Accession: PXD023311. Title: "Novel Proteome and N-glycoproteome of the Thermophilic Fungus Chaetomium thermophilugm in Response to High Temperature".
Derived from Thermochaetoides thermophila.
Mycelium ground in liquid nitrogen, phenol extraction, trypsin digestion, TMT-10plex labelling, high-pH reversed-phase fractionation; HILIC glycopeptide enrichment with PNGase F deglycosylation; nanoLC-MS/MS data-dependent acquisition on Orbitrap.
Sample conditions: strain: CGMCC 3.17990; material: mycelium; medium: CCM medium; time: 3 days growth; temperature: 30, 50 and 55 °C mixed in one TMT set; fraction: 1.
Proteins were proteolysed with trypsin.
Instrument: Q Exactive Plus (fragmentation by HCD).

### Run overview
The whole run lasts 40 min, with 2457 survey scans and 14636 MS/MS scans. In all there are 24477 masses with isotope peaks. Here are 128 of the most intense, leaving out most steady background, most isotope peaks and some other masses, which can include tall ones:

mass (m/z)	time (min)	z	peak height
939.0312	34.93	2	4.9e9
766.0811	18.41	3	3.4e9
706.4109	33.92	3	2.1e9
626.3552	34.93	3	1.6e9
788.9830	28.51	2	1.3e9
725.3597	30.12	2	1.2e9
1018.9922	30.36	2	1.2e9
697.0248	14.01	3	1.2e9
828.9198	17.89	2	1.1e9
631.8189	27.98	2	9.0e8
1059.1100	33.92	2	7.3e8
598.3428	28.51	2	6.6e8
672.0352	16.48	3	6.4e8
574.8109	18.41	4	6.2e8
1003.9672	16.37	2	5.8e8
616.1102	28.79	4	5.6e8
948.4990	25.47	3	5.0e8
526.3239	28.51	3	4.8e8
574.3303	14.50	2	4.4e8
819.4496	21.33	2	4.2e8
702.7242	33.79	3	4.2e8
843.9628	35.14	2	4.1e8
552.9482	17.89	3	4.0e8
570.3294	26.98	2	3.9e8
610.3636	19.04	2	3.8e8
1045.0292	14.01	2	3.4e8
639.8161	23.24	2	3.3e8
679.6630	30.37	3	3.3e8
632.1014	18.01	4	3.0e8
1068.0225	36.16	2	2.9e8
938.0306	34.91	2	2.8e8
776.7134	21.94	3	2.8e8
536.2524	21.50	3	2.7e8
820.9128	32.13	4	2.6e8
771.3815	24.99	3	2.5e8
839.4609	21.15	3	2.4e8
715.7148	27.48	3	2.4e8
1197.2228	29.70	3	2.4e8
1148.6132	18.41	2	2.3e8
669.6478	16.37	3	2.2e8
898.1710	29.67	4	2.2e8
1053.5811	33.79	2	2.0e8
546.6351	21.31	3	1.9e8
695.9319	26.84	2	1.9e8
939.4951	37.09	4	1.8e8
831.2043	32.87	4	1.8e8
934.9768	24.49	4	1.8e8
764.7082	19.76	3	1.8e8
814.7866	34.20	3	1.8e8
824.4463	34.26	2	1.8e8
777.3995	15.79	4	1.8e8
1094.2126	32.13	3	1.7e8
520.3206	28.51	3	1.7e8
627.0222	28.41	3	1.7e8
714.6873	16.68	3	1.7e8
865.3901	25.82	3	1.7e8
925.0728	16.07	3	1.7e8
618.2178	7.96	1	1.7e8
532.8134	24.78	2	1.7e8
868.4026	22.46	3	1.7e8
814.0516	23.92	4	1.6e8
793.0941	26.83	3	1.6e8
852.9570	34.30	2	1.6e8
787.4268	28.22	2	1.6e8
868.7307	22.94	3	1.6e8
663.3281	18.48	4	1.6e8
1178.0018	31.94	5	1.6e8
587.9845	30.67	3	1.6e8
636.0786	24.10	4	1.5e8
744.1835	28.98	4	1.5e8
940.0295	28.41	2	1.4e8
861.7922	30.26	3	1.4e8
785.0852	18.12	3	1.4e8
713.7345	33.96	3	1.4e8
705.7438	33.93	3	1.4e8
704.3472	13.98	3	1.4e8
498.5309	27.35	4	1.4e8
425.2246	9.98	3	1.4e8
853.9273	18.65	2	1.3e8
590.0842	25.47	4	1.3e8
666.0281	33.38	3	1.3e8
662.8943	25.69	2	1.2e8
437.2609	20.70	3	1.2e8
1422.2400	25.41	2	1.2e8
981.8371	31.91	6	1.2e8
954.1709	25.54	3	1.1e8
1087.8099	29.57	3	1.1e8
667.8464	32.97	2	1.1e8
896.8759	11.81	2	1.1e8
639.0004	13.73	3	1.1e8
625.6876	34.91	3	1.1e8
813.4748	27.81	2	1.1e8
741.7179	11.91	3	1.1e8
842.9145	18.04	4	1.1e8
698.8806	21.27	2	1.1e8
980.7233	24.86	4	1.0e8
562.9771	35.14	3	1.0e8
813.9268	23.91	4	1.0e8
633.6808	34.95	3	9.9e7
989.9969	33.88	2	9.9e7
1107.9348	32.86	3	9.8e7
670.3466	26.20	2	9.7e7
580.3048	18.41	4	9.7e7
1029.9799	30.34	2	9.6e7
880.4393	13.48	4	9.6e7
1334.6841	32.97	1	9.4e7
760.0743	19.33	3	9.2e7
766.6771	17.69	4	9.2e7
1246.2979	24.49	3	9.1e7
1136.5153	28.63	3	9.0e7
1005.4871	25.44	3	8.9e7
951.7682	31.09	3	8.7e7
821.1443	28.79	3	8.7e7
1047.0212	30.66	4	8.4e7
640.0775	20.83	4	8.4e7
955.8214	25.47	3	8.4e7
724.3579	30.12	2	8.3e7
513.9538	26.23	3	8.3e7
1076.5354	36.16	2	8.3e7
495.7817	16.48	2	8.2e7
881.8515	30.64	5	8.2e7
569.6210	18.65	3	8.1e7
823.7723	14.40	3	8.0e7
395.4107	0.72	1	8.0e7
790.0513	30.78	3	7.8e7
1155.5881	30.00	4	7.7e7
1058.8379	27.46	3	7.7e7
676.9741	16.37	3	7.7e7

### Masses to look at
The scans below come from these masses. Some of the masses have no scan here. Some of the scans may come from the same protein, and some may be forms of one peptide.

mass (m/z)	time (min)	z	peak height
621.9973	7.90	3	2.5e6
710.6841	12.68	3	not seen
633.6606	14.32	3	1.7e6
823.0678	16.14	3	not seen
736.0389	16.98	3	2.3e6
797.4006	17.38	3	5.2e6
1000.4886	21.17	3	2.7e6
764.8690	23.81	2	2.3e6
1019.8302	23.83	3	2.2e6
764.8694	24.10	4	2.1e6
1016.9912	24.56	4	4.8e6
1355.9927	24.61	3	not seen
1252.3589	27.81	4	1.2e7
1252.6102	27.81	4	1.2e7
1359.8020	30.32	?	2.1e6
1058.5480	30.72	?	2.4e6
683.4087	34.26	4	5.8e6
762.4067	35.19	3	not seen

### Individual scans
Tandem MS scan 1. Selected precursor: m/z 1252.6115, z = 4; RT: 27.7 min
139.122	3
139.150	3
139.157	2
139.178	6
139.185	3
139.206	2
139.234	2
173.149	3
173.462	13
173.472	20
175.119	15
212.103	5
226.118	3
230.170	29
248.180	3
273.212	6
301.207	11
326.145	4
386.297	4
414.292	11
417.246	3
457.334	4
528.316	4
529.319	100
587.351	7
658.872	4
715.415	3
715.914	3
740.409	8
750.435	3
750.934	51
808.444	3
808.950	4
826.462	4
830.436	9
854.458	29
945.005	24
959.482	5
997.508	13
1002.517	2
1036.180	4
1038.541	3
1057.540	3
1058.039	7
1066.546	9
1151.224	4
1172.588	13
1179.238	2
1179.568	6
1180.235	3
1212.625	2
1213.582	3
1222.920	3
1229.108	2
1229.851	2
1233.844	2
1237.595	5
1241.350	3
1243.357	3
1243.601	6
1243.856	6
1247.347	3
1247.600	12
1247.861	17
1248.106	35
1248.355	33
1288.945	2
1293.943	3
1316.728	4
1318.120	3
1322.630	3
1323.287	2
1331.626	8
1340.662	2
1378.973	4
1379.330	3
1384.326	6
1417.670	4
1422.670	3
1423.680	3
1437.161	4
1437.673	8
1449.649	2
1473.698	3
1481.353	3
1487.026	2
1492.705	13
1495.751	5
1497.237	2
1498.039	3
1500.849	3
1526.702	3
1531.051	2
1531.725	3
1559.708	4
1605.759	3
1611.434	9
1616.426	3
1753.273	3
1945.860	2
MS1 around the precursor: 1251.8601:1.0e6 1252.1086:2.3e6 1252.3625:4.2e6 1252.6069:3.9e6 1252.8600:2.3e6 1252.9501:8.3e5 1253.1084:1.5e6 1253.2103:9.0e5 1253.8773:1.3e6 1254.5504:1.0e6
Interpretation: [TMT6plex]-ALDPNNPSSSQQSSQEDK[TMT6plex]C[Carbamidomethyl]EPDQDC[Carbamidomethyl]IDAIK[TMT6plex]ENEAVIER with an M+3 precursor (confidence 80%); or [TMT6plex]-ALDPNNPSSSQQSSQ[Deamidated]EDK[TMT6plex]C[Carbamidomethyl]EPDQDC[Carbamidomethyl]IDAIK[TMT6plex]ENEAVIER with an M+2 precursor (confidence 10%); or [TMT6plex]-ALDPNNPSSSQQ[Deamidated]SSQEDK[TMT6plex]C[Carbamidomethyl]EPDQDC[Carbamidomethyl]IDAIK[TMT6plex]ENEAVIER with an M+2 precursor (confidence 10%)
Deamidation and a 13C precursor both add about 1 Da.
Source protein: Uncharacterized protein (CTHT_0060140, G0SEY5, Chaetomium thermophilum)
Annotated peaks (best match):
y(1) 175.119
internal-PN 212.103
intact tag 230.170
a(1) 273.212
b(1) 301.207
internal-PNN 326.145
a(2) 386.297
b(2) 414.292
y(3) 417.246
b(3) 529.319
y(5) 587.351
y(9)^2 658.872
y(10)^2 715.415
y(10)^2 iso1 715.914
b(5) 740.409
y(11)^2 750.934
y(12)^2 808.444
y(12)^2 iso1 808.950
a(6) 826.462
y(7) 830.436
b(6) 854.458
y(14)^2 945.005
y(8) 959.482
y(21)^3 997.508
y(15)^2 1002.517
b(8) 1038.541
y(16)-18^2 1057.540
y(16)-17^2 1058.039
y(16)^2 1066.546
y(18)^2 1172.588
y(26)^3 1179.568
parent-18^4 1247.347
parent-17^4 1247.600
parent-17^4 iso1 1247.861
parent-17^4 iso2 1248.106
parent-17^4 iso3 1248.355
y(29)^3 1293.943
y(9) 1316.728
b(11) 1340.662
y(32)^3 1384.326
b(22)^2 1437.161
b(22)^2 iso1 1437.673
y(35)^3 1492.705
y(21)^2 1495.751
y(11) 1500.849
y(36)^3 1531.051

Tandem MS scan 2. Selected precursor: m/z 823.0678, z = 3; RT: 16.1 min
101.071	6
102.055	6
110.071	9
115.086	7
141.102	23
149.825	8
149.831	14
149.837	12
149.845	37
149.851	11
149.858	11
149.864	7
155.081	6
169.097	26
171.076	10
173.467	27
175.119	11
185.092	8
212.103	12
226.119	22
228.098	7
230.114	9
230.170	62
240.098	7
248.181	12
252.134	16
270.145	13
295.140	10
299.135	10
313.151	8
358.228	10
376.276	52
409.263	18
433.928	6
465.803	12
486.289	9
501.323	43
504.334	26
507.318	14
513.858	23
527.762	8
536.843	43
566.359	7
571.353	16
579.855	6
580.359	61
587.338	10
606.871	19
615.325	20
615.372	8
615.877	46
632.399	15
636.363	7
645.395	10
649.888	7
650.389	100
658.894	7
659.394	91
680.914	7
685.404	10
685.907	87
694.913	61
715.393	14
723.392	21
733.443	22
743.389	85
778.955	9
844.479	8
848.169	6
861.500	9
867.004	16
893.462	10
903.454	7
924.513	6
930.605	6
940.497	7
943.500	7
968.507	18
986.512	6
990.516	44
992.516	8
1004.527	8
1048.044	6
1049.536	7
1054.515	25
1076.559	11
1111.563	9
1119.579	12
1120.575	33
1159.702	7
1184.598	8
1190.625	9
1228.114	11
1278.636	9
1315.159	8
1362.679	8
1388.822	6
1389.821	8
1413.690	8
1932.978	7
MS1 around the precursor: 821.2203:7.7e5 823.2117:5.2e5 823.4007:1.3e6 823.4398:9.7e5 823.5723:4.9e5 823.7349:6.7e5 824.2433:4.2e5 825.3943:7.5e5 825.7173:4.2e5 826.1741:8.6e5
Interpretation: [TMT6plex]-QQEQPQSQTEPSM[Oxidation]SEMK[TMT6plex] (confidence 99%)
Source protein: SANT SWI3, ADA2, N-coR and TFIIIB'' DNA-binding domain-containing protein (CTHT_0012090, G0S124, Chaetomium thermophilum)
Annotated peaks:
imm. Q 101.071
imm. E 102.055
intact tag 230.170
b(1) 358.228
y(1) 376.276
b(2) 486.289
y(2) 507.318
y(7)^2 527.762
a(3) 587.338
b(3) 615.325
y(3) 636.363
a(4) 715.393
y(4) 723.392
b(4) 743.389
y(6)-64 893.462
b(6) 968.507
y(7)-64 990.516
y(7) 1054.515
b(10) 1413.690

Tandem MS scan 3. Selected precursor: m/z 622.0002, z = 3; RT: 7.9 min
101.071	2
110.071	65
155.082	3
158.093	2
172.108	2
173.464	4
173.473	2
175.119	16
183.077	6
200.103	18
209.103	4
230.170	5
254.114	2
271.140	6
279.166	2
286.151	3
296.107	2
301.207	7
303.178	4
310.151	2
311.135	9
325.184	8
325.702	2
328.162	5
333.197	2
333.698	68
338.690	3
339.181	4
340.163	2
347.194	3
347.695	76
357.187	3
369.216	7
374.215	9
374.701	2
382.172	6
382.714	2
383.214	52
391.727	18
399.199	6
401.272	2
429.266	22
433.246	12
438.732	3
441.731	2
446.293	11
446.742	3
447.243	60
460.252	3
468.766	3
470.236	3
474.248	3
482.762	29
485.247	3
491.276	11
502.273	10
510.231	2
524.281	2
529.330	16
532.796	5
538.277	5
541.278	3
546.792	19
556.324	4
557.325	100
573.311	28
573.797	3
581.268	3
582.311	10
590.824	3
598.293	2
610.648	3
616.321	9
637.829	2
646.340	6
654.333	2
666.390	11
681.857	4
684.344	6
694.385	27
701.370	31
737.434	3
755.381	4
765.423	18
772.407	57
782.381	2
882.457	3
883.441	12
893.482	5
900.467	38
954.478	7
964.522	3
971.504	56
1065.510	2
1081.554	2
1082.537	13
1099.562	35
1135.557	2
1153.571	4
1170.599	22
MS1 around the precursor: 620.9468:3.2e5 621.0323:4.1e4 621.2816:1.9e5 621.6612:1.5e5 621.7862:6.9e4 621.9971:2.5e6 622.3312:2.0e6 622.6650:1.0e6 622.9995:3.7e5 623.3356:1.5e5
Interpretation: [TMT6plex]-AQQHAQAQAQAQAQR (confidence 90%)
Source protein: Putative GATA zinc finger protein (CTHT_0039030, G0S3V6, Chaetomium thermophilum)
Annotated peaks:
imm. Q 101.071
imm. H 110.071
y(1)-17 158.093
internal-AQ-28 172.108
y(1) 175.119
internal-AQ 200.103
internal-HA 209.103
intact tag 230.170
internal-AQA 271.140
y(2)-17 286.151
b(1) 301.207
y(2) 303.178
internal-QAQ 328.162
b(4)-18^2 338.690
b(4)-17^2 339.181
b(4)^2 347.695
y(3)-17 357.187
y(3) 374.215
b(5)-17^2 374.701
b(5)^2 383.214
internal-AQAQ 399.199
a(2) 401.272
b(2) 429.266
b(6)-17^2 438.732
b(6)^2 447.243
b(7)-17^2 474.248
b(7)^2 482.762
y(4)-17 485.247
y(4) 502.273
a(3) 529.330
b(8)-17^2 538.277
b(8)^2 546.792
b(3) 557.325
y(5) 573.311
b(9)-17^2 573.797
b(9)^2 582.311
parent-17^3 616.321
b(10)-17^2 637.829
b(10)^2 646.340
y(12)^2 654.333
a(4) 666.390
b(11)^2 681.857
y(6)-17 684.344
b(4) 694.385
y(6) 701.370
y(7)-17 755.381
b(5) 765.423
y(7) 772.407
y(8)-17 883.441
b(6) 893.482
y(8) 900.467
y(9)-17 954.478
b(7) 964.522
y(9) 971.504
y(10)-17 1082.537
y(10) 1099.562
y(11)-17 1153.571
y(11) 1170.599

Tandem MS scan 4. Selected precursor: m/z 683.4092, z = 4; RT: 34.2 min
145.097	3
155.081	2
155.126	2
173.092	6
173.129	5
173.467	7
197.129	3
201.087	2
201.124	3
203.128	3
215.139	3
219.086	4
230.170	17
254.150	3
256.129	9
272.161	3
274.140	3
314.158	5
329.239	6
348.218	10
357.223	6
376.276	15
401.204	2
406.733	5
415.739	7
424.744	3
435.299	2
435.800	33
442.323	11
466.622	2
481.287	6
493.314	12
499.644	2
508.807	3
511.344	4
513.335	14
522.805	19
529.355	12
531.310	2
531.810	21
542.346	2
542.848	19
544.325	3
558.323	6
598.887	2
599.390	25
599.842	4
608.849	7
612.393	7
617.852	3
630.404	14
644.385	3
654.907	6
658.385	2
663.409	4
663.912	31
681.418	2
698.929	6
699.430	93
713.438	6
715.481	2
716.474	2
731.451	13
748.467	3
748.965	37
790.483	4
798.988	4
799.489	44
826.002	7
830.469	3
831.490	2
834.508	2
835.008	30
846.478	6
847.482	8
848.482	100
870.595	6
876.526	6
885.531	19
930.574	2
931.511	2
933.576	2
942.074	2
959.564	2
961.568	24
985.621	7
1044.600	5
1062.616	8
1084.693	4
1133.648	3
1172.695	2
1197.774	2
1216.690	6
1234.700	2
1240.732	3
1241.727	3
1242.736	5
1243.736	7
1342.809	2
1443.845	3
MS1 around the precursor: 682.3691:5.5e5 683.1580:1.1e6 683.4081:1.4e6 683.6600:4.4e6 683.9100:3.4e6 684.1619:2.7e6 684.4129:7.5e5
Interpretation: [TMT6plex]-VLSTTN[Deamidated]LTATVAELVDK[TMT6plex]HK[TMT6plex] with an M+2 precursor (confidence 90%)
Source protein: Heat shock protein 70-like protein (CTHT_0015230, G0S1X9, Chaetomium thermophilum)
Annotated peaks:
internal-TA-28 145.097
internal-TA-18 155.081
internal-TA 173.092
internal-LS-28 173.129
internal-LT-18 197.129
internal-AE 201.087
internal-LS 201.124
internal-LT 215.139
intact tag 230.170
internal-ATV-18 254.150
internal-TAT-18 256.129
internal-ATV 272.161
internal-TAT 274.140
b(1) 329.239
y(1) 376.276
internal-N[Deamidated]LTA 401.204
y(3)^2 435.800
b(2) 442.323
y(8)^3 466.622
y(4)^2 493.314
y(9)^3 499.644
b(3)-18 511.344
y(2) 513.335
b(3) 529.355
y(5)^2 542.848
y(6)^2 599.390
b(4)-18 612.393
b(4) 630.404
y(7)-18^2 654.907
y(7)^2 663.912
y(8)^2 699.430
b(5)-18 713.438
b(5) 731.451
y(9)^2 748.965
y(10)-18^2 790.483
y(10)^2 799.489
y(11)-18^2 826.002
y(11)^2 835.008
b(6) 846.478
b(6) iso1 847.482
b(6) iso2 848.482
y(3) 870.595
y(12)-18^2 876.526
y(12)^2 885.531
y(13)^2 942.074
b(7) 959.564
y(4) 985.621
y(5) 1084.693
y(6) 1197.774

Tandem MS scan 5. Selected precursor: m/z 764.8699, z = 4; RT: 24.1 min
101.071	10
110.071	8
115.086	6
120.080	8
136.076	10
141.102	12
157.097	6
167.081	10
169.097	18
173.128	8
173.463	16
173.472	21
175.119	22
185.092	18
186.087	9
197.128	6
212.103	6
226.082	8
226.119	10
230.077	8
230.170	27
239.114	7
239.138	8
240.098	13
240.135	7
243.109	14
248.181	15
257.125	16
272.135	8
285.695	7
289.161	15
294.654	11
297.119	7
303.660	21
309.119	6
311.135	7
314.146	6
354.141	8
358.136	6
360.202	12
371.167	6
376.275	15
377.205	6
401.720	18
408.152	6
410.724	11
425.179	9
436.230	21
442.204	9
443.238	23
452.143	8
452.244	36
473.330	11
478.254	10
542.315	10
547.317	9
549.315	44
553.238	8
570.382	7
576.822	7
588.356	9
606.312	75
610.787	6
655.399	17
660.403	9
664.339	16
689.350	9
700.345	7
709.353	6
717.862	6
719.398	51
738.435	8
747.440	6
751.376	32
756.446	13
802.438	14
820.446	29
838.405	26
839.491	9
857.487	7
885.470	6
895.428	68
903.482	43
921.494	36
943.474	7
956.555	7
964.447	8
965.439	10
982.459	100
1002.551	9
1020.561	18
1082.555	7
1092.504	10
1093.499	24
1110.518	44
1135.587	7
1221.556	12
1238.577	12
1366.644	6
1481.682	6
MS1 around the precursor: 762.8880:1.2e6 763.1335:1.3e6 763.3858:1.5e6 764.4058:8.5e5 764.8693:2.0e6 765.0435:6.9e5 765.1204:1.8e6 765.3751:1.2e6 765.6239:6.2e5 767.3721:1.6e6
Interpretation: [TMT6plex]-M[Oxidation]TQLTTVN[Deamidated]NQGAANQQQSGSSDLFNR (confidence 70%); or [TMT6plex]-M[Oxidation]TQLTTVNN[Deamidated]QGAANQQQSGSSDLFNR (confidence 15%); or none of these (confidence 15%)
Source protein: Uncharacterized protein (CTHT_0062650, G0SE67, Chaetomium thermophilum)
Annotated peaks (best match):
imm. Q 101.071
imm. F 120.080
y(1) 175.119
internal-QG 186.087
internal-N[Deamidated]N 230.077
intact tag 230.170
internal-NQ 243.109
internal-QQ 257.125
y(2)-17 272.135
y(2) 289.161
internal-ANQ 314.146
internal-N[Deamidated]NQ 358.136
internal-NQQ 371.167
b(1) 377.205
y(3) 436.230
internal-ANQQ 442.204
b(2) 478.254
b(3)-64 542.315
y(4) 549.315
b(3) 606.312
y(11)-18^2 610.787
b(4)-64 655.399
y(5) 664.339
b(4) 719.398
y(6) 751.376
b(5)-64 756.446
b(5)-18 802.438
b(5) 820.446
y(7) 838.405
y(8) 895.428
b(6)-18 903.482
b(6) 921.494
y(9)-18 964.447
y(9)-17 965.439
y(9) 982.459
b(7)-18 1002.551
b(7) 1020.561
y(10)-18 1092.504
y(10)-17 1093.499
y(10) 1110.518
b(8) 1135.587
y(11)-17 1221.556
y(11) 1238.577
y(12) 1366.644

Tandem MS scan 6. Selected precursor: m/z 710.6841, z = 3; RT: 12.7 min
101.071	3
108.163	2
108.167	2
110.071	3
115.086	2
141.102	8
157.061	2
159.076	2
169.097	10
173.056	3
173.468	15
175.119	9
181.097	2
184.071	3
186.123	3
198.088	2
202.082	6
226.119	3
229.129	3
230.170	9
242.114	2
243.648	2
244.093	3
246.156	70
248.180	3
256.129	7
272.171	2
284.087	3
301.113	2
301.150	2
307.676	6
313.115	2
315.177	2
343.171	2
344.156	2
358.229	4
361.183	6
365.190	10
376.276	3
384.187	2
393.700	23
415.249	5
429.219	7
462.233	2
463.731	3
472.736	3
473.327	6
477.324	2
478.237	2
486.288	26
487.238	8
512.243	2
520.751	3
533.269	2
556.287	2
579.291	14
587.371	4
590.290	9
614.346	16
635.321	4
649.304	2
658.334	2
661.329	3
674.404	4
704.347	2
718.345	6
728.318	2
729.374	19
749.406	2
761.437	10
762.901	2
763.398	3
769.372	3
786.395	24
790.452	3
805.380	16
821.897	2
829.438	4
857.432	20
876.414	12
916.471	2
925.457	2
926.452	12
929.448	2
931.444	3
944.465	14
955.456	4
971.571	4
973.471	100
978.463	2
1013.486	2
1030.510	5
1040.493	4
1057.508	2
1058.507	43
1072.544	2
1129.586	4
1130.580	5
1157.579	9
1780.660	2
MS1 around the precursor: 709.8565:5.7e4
Interpretation: [TMT6plex]-QGAQDGASNVPASGAGATN[Deamidated]AR (confidence 99%)
Source protein: Putative pre-mRNA splicing protein (CTHT_0001190, G0RZ02, Chaetomium thermophilum)
Annotated peaks:
imm. Q 101.071
internal-PA-28 141.102
internal-AS 159.076
internal-PA 169.097
internal-DG 173.056
y(1) 175.119
y(3)^2 181.097
internal-SN-18 184.071
internal-SN 202.082
y(2)-17 229.129
intact tag 230.170
internal-QD 244.093
y(2) 246.156
internal-PAS 256.129
internal-QDG 301.113
internal-SNV 301.150
y(3)-18 343.171
y(3)-17 344.156
b(1) 358.229
y(3) 361.183
internal-PASGA 384.187
b(2) 415.249
y(4) 462.233
y(11)-18^2 478.237
b(3) 486.288
y(11)^2 487.238
y(5) 533.269
y(6) 590.290
b(4) 614.346
y(7) 661.329
y(8) 718.345
b(5) 729.374
b(6)-17 769.372
b(6) 786.395
y(9) 805.380
a(7) 829.438
b(7) 857.432
y(10) 876.414
a(8) 916.471
b(8)-18 926.452
b(8) 944.465
y(11)-18 955.456
y(11) 973.471
a(9) 1030.510
b(9)-18 1040.493
b(9) 1058.507
y(12) 1072.544
a(10) 1129.586
a(10) iso1 1130.580
b(10) 1157.579

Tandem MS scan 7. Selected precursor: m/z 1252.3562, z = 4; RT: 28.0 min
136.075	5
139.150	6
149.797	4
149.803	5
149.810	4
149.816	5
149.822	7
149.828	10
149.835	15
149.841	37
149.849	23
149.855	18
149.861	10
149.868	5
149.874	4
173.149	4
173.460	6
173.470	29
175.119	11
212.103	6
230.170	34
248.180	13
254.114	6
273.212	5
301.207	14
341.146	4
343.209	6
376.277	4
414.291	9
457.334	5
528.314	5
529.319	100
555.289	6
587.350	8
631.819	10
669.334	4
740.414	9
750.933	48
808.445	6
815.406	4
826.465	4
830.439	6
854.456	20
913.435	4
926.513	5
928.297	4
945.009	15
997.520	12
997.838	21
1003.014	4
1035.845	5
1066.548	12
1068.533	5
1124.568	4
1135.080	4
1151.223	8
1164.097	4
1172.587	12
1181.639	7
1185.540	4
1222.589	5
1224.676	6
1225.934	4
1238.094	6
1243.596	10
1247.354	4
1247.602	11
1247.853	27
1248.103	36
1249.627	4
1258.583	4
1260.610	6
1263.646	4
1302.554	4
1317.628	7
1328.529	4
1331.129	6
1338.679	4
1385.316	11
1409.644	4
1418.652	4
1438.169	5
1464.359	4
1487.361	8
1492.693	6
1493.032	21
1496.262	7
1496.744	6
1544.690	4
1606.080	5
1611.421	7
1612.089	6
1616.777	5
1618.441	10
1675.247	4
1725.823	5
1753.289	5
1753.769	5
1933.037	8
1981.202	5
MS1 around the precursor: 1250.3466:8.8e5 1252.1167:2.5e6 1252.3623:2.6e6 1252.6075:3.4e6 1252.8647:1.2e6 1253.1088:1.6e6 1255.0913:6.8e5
Interpretation: [TMT6plex]-ALDPNNPSSSQQSSQ[Deamidated]EDK[TMT6plex]C[Carbamidomethyl]EPDQDC[Carbamidomethyl]IDAIK[TMT6plex]ENEAVIER with an M+1 precursor (confidence 60%); or [TMT6plex]-ALDPNNPSSSQ[Deamidated]QSSQEDK[TMT6plex]C[Carbamidomethyl]EPDQDC[Carbamidomethyl]IDAIK[TMT6plex]ENEAVIER with an M+1 precursor (confidence 15%); or [TMT6plex]-ALDPNNPSSSQ[Deamidated]QSSQ[Deamidated]EDK[TMT6plex]C[Carbamidomethyl]EPDQDC[Carbamidomethyl]IDAIK[TMT6plex]ENEAVIER (confidence 5%); or [TMT6plex]-ALDPNNPSSSQQ[Deamidated]SSQ[Deamidated]EDK[TMT6plex]C[Carbamidomethyl]EPDQDC[Carbamidomethyl]IDAIK[TMT6plex]ENEAVIER (confidence 5%); or none of these (confidence 15%)
Source protein: Uncharacterized protein (CTHT_0060140, G0SEY5, Chaetomium thermophilum)
Annotated peaks (best match):
y(1) 175.119
intact tag 230.170
a(1) 273.212
b(1) 301.207
internal-PDQ 341.146
b(2) 414.291
b(3) 529.319
y(5) 587.350
b(5) 740.414
y(11)^2 750.933
y(12)^2 808.445
a(6) 826.465
y(7) 830.439
b(6) 854.456
y(14)^2 945.009
y(22)^3 1035.845
y(16)^2 1066.548
y(18)^2 1172.587
y(27)^3 1222.589
parent-18^4 1247.602
parent-17^4 1247.853
parent-17^4 iso1 1248.103
b(19)-17^2 1258.583
b(23)-18^2 1492.693
y(35)^3 1493.032
y(25)^2 1725.823

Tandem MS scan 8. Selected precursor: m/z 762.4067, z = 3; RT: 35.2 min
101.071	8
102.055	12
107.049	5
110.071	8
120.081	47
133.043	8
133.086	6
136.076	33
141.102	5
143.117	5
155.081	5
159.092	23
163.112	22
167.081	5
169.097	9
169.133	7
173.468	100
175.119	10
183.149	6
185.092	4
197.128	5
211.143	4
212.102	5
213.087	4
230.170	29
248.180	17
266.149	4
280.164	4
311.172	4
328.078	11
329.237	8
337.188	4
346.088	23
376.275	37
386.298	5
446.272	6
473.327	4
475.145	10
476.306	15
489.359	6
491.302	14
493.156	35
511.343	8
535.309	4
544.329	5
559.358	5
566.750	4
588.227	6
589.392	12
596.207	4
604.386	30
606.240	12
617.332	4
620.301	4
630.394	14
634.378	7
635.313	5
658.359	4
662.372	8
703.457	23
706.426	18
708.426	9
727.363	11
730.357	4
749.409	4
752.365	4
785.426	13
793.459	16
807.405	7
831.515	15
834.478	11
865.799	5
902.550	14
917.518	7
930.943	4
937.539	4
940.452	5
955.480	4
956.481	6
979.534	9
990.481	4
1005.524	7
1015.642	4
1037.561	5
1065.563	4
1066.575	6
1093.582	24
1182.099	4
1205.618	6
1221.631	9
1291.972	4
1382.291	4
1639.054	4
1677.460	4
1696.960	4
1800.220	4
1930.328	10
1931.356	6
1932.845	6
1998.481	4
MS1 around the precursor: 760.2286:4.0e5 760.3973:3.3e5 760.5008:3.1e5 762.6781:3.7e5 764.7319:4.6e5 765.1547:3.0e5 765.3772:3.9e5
Interpretation: [TMT6plex]-VFIN[Deamidated]QTEQGGWYALSALR with an M+2 precursor (confidence 55%); or [TMT6plex]-VFINQTEQGGWYALSALR with an M+3 precursor (confidence 15%); or [TMT6plex]-VFINQ[Deamidated]TEQGGWYALSALR with an M+2 precursor (confidence 15%); or none of these (confidence 15%)
Deamidation and a 13C precursor both add about 1 Da.
Source protein: non-specific serine/threonine protein kinase (CTHT_0000300, G0RXT3, Chaetomium thermophilum)
Annotated peaks (best match):
imm. Q 101.071
imm. E 102.055
imm. F 120.081
imm. Y 136.076
imm. W 159.092
y(1) 175.119
intact tag 230.170
b(1) 329.237
y(4) 446.272
b(2) 476.306
y(5) 559.358
b(3) 589.392
y(6) 630.394
y(7) 793.459
y(8) 979.534
y(10) 1093.582
y(11) 1221.631

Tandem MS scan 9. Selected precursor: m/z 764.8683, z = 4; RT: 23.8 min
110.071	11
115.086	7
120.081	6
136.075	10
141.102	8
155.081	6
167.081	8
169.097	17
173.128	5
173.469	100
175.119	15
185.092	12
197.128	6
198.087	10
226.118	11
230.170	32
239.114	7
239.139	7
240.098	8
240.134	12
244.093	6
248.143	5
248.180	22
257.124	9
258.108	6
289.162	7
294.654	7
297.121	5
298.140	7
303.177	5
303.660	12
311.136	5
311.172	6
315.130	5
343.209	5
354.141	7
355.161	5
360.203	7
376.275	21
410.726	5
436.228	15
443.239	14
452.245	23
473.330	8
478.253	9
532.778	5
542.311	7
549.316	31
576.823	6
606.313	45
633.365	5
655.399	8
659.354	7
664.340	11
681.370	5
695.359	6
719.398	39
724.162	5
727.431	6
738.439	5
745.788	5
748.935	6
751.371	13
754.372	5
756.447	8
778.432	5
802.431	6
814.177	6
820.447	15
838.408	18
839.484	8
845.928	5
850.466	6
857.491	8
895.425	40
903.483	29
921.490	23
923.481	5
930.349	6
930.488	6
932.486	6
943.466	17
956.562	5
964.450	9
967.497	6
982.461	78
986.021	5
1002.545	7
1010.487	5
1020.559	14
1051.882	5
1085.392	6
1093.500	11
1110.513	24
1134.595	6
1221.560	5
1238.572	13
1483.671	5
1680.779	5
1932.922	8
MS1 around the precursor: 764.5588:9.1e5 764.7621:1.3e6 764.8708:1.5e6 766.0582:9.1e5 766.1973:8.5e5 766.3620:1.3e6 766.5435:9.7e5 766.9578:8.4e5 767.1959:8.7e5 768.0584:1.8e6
Interpretation: [TMT6plex]-M[Oxidation]TQLTTVNNQGAAN[Deamidated]QQQSGSSDLFNR (confidence 30%); or [TMT6plex]-M[Oxidation]TQLTTVNN[Deamidated]QGAANQQQSGSSDLFNR (confidence 25%); or [TMT6plex]-M[Oxidation]TQLTTVNNQ[Deamidated]GAANQQQSGSSDLFNR (confidence 10%); or [TMT6plex]-M[Oxidation]TQLTTVNNQGAANQQQSGSSDLFNR with an M+1 precursor (confidence 10%); or none of these (confidence 25%)
Deamidation and a 13C precursor both add about 1 Da.
Source protein: Uncharacterized protein (CTHT_0062650, G0SE67, Chaetomium thermophilum), if the peptide is right
Annotated peaks (best match):
imm. F 120.081
y(1) 175.119
intact tag 230.170
internal-N[Deamidated]Q 244.093
internal-QQ 257.124
internal-AAN[Deamidated] 258.108
y(2) 289.162
internal-AN[Deamidated]Q 315.130
y(3) 436.228
b(2) 478.253
b(3)-64 542.311
y(4) 549.316
b(3) 606.313
b(4)-64 655.399
y(5) 664.340
b(4) 719.398
y(6) 751.371
b(5)-64 756.447
b(5)-18 802.431
b(5) 820.447
y(7) 838.408
b(6)-64 857.491
y(8) 895.425
b(6)-18 903.483
b(6) 921.490
b(7)-64 956.562
y(9)-18 964.450
y(9) 982.461
b(7)-18 1002.545
b(7) 1020.559
y(10)-17 1093.500
y(10) 1110.513
b(8) 1134.595
y(11)-17 1221.560
y(11) 1238.572
y(16) 1680.779

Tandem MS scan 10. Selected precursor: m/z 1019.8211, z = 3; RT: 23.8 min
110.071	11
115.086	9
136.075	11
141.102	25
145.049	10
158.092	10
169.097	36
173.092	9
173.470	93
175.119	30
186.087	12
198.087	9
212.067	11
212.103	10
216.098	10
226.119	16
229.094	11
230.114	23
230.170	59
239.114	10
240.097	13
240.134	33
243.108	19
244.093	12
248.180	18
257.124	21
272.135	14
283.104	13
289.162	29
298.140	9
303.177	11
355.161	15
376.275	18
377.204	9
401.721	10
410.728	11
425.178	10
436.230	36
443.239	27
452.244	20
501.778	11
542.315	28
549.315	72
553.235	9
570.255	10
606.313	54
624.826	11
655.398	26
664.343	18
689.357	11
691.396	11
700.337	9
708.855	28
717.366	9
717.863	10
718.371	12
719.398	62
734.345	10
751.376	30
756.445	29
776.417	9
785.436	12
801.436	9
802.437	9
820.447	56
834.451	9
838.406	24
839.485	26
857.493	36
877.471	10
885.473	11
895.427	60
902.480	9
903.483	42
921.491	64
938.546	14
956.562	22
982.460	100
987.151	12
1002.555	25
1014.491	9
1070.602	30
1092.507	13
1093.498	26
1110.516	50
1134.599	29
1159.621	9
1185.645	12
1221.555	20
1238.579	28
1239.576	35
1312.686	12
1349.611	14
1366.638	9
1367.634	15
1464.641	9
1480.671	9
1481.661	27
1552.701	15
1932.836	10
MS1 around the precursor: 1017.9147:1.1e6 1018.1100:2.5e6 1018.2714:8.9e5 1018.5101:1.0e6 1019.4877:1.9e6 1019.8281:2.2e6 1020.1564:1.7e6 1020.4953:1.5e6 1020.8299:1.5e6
Interpretation: [TMT6plex]-M[Oxidation]TQLTTVNNQ[Deamidated]GAAN[Deamidated]QQQSGSSDLFNR (confidence 55%); or [TMT6plex]-M[Oxidation]TQLTTVNN[Deamidated]QGAAN[Deamidated]QQQSGSSDLFNR (confidence 20%); or [TMT6plex]-M[Oxidation]TQLTTVNNQGAANQQ[Deamidated]QSGSSDLFNR with an M+1 precursor (confidence 10%); or [TMT6plex]-M[Oxidation]TQLTTVNNQ[Deamidated]GAANQ[Deamidated]QQSGSSDLFNR (confidence 5%)
Source protein: Uncharacterized protein (CTHT_0062650, G0SE67, Chaetomium thermophilum)
Annotated peaks (best match):
y(1)-17 158.092
y(1) 175.119
internal-QS-18 198.087
internal-TQ-18 212.103
internal-QS 216.098
internal-NN 229.094
internal-TQ 230.114
intact tag 230.170
internal-NQ[Deamidated] 244.093
internal-QQ 257.124
y(2)-17 272.135
y(2) 289.162
b(1) 377.204
y(3) 436.230
b(3)-64 542.315
y(4) 549.315
b(3) 606.313
b(4)-64 655.398
y(5) 664.343
b(4) 719.398
y(6)-17 734.345
y(6) 751.376
b(5)-64 756.445
b(5)-18 802.437
b(5) 820.447
y(7) 838.406
b(6)-64 857.493
y(8) 895.427
b(6)-18 903.483
b(6) 921.491
b(7)-64 956.562
y(9) 982.460
b(7)-18 1002.555
b(8)-64 1070.602
y(10)-18 1092.507
y(10)-17 1093.498
y(10) 1110.516
b(8) 1134.599
y(11)-17 1221.555
y(11) 1238.579
y(11) iso1 1239.576
y(12)-17 1349.611
y(12) 1366.638
y(12) iso1 1367.634
y(13)-17 1464.641
y(13) 1481.661
y(14) 1552.701

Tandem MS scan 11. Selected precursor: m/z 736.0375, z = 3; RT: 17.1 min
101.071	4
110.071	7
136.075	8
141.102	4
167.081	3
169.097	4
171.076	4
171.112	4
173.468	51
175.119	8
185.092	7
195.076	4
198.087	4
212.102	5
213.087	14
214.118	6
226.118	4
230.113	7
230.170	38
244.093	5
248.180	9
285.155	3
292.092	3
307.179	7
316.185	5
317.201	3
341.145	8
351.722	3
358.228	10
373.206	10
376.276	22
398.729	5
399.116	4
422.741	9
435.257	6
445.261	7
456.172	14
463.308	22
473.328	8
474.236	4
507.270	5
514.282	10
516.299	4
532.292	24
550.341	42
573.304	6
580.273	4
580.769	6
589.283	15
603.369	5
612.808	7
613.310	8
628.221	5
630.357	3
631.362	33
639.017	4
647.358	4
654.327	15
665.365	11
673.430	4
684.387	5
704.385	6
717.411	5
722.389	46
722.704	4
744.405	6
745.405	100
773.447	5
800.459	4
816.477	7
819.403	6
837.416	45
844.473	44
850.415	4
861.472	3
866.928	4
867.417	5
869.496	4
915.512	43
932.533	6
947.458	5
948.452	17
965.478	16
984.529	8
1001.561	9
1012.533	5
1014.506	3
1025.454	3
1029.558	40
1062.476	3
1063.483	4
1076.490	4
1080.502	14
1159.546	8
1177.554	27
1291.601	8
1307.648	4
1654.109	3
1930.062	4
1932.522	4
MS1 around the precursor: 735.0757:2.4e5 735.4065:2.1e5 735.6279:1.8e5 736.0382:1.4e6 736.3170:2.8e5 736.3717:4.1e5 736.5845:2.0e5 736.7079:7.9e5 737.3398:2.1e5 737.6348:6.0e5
Interpretation: [TMT6plex]-QSSVNVANPDQDGDSSK[TMT6plex] (confidence 99%)
Source protein: SET domain-containing protein (CTHT_0023520, G0S4U1, Chaetomium thermophilum)
Annotated peaks:
imm. Q 101.071
internal-VA 171.112
internal-PD-28 185.092
internal-NP 212.102
internal-PD 213.087
internal-VN 214.118
intact tag 230.170
internal-DQ 244.093
internal-NVA 285.155
internal-PDQ 341.145
b(1) 358.228
y(1) 376.276
b(2) 445.261
internal-PDQD 456.172
y(2) 463.308
y(7)-18^2 474.236
b(3)-18 514.282
b(3) 532.292
y(3) 550.341
y(9)-18^2 580.273
y(9)-17^2 580.769
y(9)^2 589.283
a(4) 603.369
internal-PDQDGD 628.221
b(4) 631.362
y(4)-18 647.358
y(4) 665.365
y(5)-18 704.385
a(5) 717.411
y(5) 722.389
b(5) 745.405
a(6) 816.477
y(6)-18 819.403
y(6) 837.416
b(6) 844.473
b(7) 915.512
y(7)-18 947.458
y(7)-17 948.452
y(7) 965.478
a(8) 1001.561
b(8)-17 1012.533
b(8) 1029.558
y(8)-17 1063.483
y(8) 1080.502
y(9)-18 1159.546
y(9) 1177.554
y(10) 1291.601

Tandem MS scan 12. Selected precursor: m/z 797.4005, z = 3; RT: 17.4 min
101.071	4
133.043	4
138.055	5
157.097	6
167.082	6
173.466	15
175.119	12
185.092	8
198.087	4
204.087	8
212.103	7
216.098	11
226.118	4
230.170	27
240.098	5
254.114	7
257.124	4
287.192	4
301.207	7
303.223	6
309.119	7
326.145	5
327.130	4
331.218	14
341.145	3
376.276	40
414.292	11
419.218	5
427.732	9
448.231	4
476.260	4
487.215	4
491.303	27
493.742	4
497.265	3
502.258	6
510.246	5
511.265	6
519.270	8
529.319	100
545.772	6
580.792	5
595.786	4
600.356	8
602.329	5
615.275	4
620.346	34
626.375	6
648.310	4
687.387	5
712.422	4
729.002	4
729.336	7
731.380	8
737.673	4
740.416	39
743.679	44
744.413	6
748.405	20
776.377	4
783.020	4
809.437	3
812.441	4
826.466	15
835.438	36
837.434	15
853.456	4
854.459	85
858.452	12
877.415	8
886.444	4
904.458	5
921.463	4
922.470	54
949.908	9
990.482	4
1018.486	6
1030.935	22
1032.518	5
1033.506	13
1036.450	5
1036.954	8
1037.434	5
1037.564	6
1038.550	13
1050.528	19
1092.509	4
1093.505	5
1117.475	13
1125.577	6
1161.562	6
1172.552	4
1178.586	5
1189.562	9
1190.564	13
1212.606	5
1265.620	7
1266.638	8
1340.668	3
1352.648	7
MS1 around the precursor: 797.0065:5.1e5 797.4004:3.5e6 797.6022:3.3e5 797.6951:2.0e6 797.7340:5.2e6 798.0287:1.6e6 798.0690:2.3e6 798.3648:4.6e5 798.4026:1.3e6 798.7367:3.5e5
Interpretation: [TMT6plex]-ALDPNNPSSSQQSSQEDK[TMT6plex] (confidence 99%)
Source protein: Uncharacterized protein (CTHT_0060140, G0SEY5, Chaetomium thermophilum)
Annotated peaks:
imm. Q 101.071
internal-PS-28 157.097
internal-PS-18 167.082
internal-PS 185.092
internal-SQ-18 198.087
internal-PN 212.103
internal-SQ 216.098
intact tag 230.170
internal-QQ 257.124
b(1) 301.207
internal-PNN 326.145
internal-DPN 327.130
y(1) 376.276
b(2) 414.292
internal-PSSSQ 487.215
y(2) 491.303
b(3) 529.319
y(8)-18^2 580.792
internal-PSSSQQ 615.275
y(3) 620.346
b(4) 626.375
a(5) 712.422
y(4)-17 731.380
b(5) 740.416
y(4) 748.405
a(6) 826.466
y(5) 835.438
b(6)-17 837.434
b(6) 854.459
y(6)-18 904.458
y(6) 922.470
y(7)-18 1032.518
y(7)-17 1033.506
b(8) 1038.550
y(7) 1050.528
b(9) 1125.577
y(8)-17 1161.562
y(8) 1178.586
b(10) 1212.606
y(9) 1265.620
b(11) 1340.668
y(10) 1352.648

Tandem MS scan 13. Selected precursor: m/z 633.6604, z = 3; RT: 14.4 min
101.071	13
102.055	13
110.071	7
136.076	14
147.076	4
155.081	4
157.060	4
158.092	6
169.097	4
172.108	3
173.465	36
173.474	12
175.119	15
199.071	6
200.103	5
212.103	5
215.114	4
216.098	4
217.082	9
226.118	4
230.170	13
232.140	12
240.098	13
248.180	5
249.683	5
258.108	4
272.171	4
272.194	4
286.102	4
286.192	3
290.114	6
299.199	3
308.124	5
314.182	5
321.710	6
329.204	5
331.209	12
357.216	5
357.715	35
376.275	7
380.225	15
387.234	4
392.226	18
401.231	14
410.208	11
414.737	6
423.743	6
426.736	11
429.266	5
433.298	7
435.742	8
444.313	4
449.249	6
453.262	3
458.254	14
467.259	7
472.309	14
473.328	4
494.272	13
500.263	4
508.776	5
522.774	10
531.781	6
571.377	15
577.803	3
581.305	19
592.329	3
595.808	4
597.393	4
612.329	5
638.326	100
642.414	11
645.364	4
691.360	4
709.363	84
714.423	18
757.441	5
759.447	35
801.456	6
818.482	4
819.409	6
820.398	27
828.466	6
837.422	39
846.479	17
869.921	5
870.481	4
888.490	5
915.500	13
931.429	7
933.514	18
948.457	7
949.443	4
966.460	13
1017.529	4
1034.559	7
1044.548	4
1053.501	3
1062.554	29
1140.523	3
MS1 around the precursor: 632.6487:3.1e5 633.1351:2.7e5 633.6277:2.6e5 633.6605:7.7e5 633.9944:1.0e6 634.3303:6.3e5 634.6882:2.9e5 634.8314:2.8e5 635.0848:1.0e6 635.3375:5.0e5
Interpretation: unassigned

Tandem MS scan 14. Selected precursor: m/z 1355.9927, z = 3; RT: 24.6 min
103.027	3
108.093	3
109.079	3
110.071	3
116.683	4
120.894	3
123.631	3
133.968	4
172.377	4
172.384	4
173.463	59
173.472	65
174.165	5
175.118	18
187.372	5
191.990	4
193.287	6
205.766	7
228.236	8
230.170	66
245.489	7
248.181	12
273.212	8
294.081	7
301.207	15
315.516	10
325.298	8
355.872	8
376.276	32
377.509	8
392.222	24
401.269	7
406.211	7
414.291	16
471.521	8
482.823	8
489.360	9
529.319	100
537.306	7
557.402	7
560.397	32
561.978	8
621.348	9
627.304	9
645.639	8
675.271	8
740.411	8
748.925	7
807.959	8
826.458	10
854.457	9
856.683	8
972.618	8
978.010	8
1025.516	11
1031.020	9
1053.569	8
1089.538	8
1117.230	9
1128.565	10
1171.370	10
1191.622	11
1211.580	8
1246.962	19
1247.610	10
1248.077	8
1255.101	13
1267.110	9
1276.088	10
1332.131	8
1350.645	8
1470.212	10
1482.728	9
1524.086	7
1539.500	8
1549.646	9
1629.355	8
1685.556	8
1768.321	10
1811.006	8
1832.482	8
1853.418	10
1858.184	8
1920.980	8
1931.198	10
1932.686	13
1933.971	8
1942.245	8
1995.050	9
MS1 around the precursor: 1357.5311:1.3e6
Interpretation: [TMT6plex]-ALDPNNPSSSQQSSQEDK[TMT6plex]C[Carbamidomethyl]EPDQDC[Carbamidomethyl]IDAIK[TMT6plex] with an M+2 precursor (confidence 85%); or none of these (confidence 15%)
Source protein: Uncharacterized protein (CTHT_0060140, G0SEY5, Chaetomium thermophilum)
Annotated peaks:
intact tag 230.170
a(1) 273.212
b(1) 301.207
y(1) 376.276
b(2) 414.291
y(2) 489.360
b(3) 529.319
y(3) 560.397
b(5) 740.411
a(6) 826.458
b(6) 854.457
y(13)^2 1025.516
y(8) 1191.622
y(16)^2 1211.580
y(17)^2 1255.101
y(27)^2 1768.321

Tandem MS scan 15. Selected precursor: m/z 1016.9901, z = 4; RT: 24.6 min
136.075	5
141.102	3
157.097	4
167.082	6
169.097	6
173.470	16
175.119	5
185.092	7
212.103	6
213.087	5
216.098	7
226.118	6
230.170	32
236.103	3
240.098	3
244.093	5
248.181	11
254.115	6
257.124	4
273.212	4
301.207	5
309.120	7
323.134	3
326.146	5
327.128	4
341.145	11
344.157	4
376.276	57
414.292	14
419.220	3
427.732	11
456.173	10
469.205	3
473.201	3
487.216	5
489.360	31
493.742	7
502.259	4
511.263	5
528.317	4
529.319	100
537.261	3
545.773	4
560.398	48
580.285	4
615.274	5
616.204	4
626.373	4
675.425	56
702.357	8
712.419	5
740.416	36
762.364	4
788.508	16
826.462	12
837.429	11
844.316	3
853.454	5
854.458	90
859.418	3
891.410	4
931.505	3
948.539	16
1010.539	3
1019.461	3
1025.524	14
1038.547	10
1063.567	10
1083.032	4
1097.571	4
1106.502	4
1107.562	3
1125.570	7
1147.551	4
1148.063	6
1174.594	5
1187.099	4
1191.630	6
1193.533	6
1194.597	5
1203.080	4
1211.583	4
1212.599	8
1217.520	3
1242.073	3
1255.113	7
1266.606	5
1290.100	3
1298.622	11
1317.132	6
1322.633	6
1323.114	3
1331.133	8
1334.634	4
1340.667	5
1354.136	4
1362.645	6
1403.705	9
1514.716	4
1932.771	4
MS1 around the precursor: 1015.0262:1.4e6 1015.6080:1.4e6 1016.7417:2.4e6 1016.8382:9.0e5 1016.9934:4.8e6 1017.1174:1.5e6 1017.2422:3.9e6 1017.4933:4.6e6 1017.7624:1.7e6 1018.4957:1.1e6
Interpretation: [TMT6plex]-ALDPNNPSSSQQSSQEDK[TMT6plex]C[Carbamidomethyl]EPDQDC[Carbamidomethyl]IDAIK[TMT6plex] with an M+1 precursor (confidence 99%)
Source protein: Uncharacterized protein (CTHT_0060140, G0SEY5, Chaetomium thermophilum)
Annotated peaks:
internal-PS-28 157.097
internal-PS-18 167.082
internal-PS 185.092
internal-PN 212.103
internal-DP 213.087
internal-SQ 216.098
intact tag 230.170
internal-DQ 244.093
internal-QQ 257.124
a(1) 273.212
b(1) 301.207
internal-PNN 326.146
internal-DPN 327.128
internal-PDQ 341.145
internal-SQQ 344.157
y(1) 376.276
b(2) 414.292
internal-PDQD 456.173
internal-PSSSQ 487.216
y(2) 489.360
b(3) 529.319
y(3) 560.398
internal-PSSSQQ 615.274
internal-PDQDC[Carbamidomethyl] 616.204
b(4) 626.373
y(4) 675.425
y(10)^2 702.357
a(5) 712.419
b(5) 740.416
internal-EDK[TMT6plex]C[Carbamidomethyl] 762.364
y(5) 788.508
a(6) 826.462
b(6)-17 837.429
b(6) 854.458
y(6)-17 931.505
y(6) 948.539
y(13)^2 1025.524
b(8) 1038.547
y(7) 1063.567
y(14)^2 1083.032
b(9)-18 1107.562
b(9) 1125.570
y(15)^2 1147.551
y(15)^2 iso1 1148.063
y(8)-17 1174.594
y(8) 1191.630
b(10)-18 1194.597
y(16)-17^2 1203.080
y(16)^2 1211.583
b(10) 1212.599
y(17)^2 1255.113
b(19)^2 1266.606
y(18)-17^2 1290.100
y(18)^2 1298.622
b(20)^2 1331.133
b(11) 1340.667
y(19)-17^2 1354.136
y(19)^2 1362.645
y(10) 1403.705

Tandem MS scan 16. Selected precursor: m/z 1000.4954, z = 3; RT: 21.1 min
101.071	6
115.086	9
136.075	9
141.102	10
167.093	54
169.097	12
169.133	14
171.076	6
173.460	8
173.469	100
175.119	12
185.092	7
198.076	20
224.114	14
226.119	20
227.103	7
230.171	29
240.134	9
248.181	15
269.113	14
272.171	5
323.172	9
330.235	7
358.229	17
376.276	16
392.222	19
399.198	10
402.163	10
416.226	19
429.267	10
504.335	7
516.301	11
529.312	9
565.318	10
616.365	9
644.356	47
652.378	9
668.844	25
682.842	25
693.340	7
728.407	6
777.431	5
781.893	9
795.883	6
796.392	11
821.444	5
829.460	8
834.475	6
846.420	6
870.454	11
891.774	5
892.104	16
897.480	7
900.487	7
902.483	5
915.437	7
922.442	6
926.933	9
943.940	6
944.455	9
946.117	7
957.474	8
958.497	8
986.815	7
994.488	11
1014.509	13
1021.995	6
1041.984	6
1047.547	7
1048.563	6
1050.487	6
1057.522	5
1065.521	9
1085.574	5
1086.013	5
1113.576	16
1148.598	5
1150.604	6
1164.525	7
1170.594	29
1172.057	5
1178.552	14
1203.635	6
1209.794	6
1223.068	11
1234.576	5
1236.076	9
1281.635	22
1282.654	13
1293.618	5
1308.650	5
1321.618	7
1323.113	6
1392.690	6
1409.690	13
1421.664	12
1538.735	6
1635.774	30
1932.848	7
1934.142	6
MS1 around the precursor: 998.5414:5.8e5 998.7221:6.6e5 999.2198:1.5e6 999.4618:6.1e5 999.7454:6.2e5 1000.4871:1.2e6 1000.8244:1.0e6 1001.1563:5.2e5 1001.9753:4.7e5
Interpretation: no confident match

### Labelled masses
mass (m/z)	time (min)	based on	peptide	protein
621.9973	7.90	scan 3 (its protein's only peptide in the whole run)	[TMT6plex]-AQQHAQAQAQAQAQR	Putative GATA zinc finger protein (G0S3V6) (rests on one peptide)
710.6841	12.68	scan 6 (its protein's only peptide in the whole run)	[TMT6plex]-QGAQDGASNVPASGAGATN[Deamidated]AR	Putative pre-mRNA splicing protein (G0RZ02) (rests on one peptide)
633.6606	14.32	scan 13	unknown	-
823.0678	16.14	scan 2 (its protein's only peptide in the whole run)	[TMT6plex]-QQEQPQSQTEPSM[Oxidation]SEMK[TMT6plex]	SANT SWI3, ADA2, N-coR and TFIIIB'' DNA-binding domain-containing protein (G0S124) (rests on one peptide)
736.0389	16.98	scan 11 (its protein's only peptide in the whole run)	[TMT6plex]-QSSVNVANPDQDGDSSK[TMT6plex]	SET domain-containing protein (G0S4U1) (rests on one peptide)
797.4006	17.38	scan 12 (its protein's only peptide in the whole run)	[TMT6plex]-ALDPNNPSSSQQSSQEDK[TMT6plex]	Uncharacterized protein (G0SEY5) (rests on one peptide)
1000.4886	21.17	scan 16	unknown	-
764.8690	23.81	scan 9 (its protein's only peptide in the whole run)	[TMT6plex]-M[Oxidation]TQLTTVNNQGAAN[Deamidated]QQQSGSSDLFNR (only a guess)	Uncharacterized protein (G0SE67), if the peptide is right (rests on one peptide)
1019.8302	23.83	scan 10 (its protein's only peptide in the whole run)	[TMT6plex]-M[Oxidation]TQLTTVNNQ[Deamidated]GAAN[Deamidated]QQQSGSSDLFNR (modification uncertain)	Uncharacterized protein (G0SE67) (rests on one peptide)
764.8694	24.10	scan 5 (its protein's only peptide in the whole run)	[TMT6plex]-M[Oxidation]TQLTTVN[Deamidated]NQGAANQQQSGSSDLFNR (uncertain)	Uncharacterized protein (G0SE67) (rests on one peptide)
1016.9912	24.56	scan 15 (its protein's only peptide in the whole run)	[TMT6plex]-ALDPNNPSSSQQSSQEDK[TMT6plex]C[Carbamidomethyl]EPDQDC[Carbamidomethyl]IDAIK[TMT6plex] with an M+1 precursor	Uncharacterized protein (G0SEY5) (rests on one peptide)
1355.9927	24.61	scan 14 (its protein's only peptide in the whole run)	[TMT6plex]-ALDPNNPSSSQQSSQEDK[TMT6plex]C[Carbamidomethyl]EPDQDC[Carbamidomethyl]IDAIK[TMT6plex] with an M+2 precursor	Uncharacterized protein (G0SEY5) (rests on one peptide)
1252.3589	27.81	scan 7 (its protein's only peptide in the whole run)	[TMT6plex]-ALDPNNPSSSQQSSQ[Deamidated]EDK[TMT6plex]C[Carbamidomethyl]EPDQDC[Carbamidomethyl]IDAIK[TMT6plex]ENEAVIER with an M+1 precursor (modification uncertain)	Uncharacterized protein (G0SEY5) (rests on one peptide)
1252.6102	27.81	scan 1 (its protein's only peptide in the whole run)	[TMT6plex]-ALDPNNPSSSQQSSQEDK[TMT6plex]C[Carbamidomethyl]EPDQDC[Carbamidomethyl]IDAIK[TMT6plex]ENEAVIER with an M+3 precursor (uncertain)	Uncharacterized protein (G0SEY5) (rests on one peptide)
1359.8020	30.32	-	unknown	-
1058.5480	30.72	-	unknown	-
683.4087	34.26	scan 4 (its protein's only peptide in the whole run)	[TMT6plex]-VLSTTN[Deamidated]LTATVAELVDK[TMT6plex]HK[TMT6plex] with an M+2 precursor	Heat shock protein 70-like protein (G0S1X9) (rests on one peptide)
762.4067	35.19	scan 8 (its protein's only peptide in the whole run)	[TMT6plex]-VFIN[Deamidated]QTEQGGWYALSALR with an M+2 precursor (uncertain)	non-specific serine/threonine protein kinase (G0RXT3) (rests on one peptide)

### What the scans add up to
- Scans 1, 7, 12, 14 and 15: 3 peptides of Uncharacterized protein (CTHT_0060140, G0SEY5, Chaetomium thermophilum). These scans cover residues 56-93 of its 235 residues.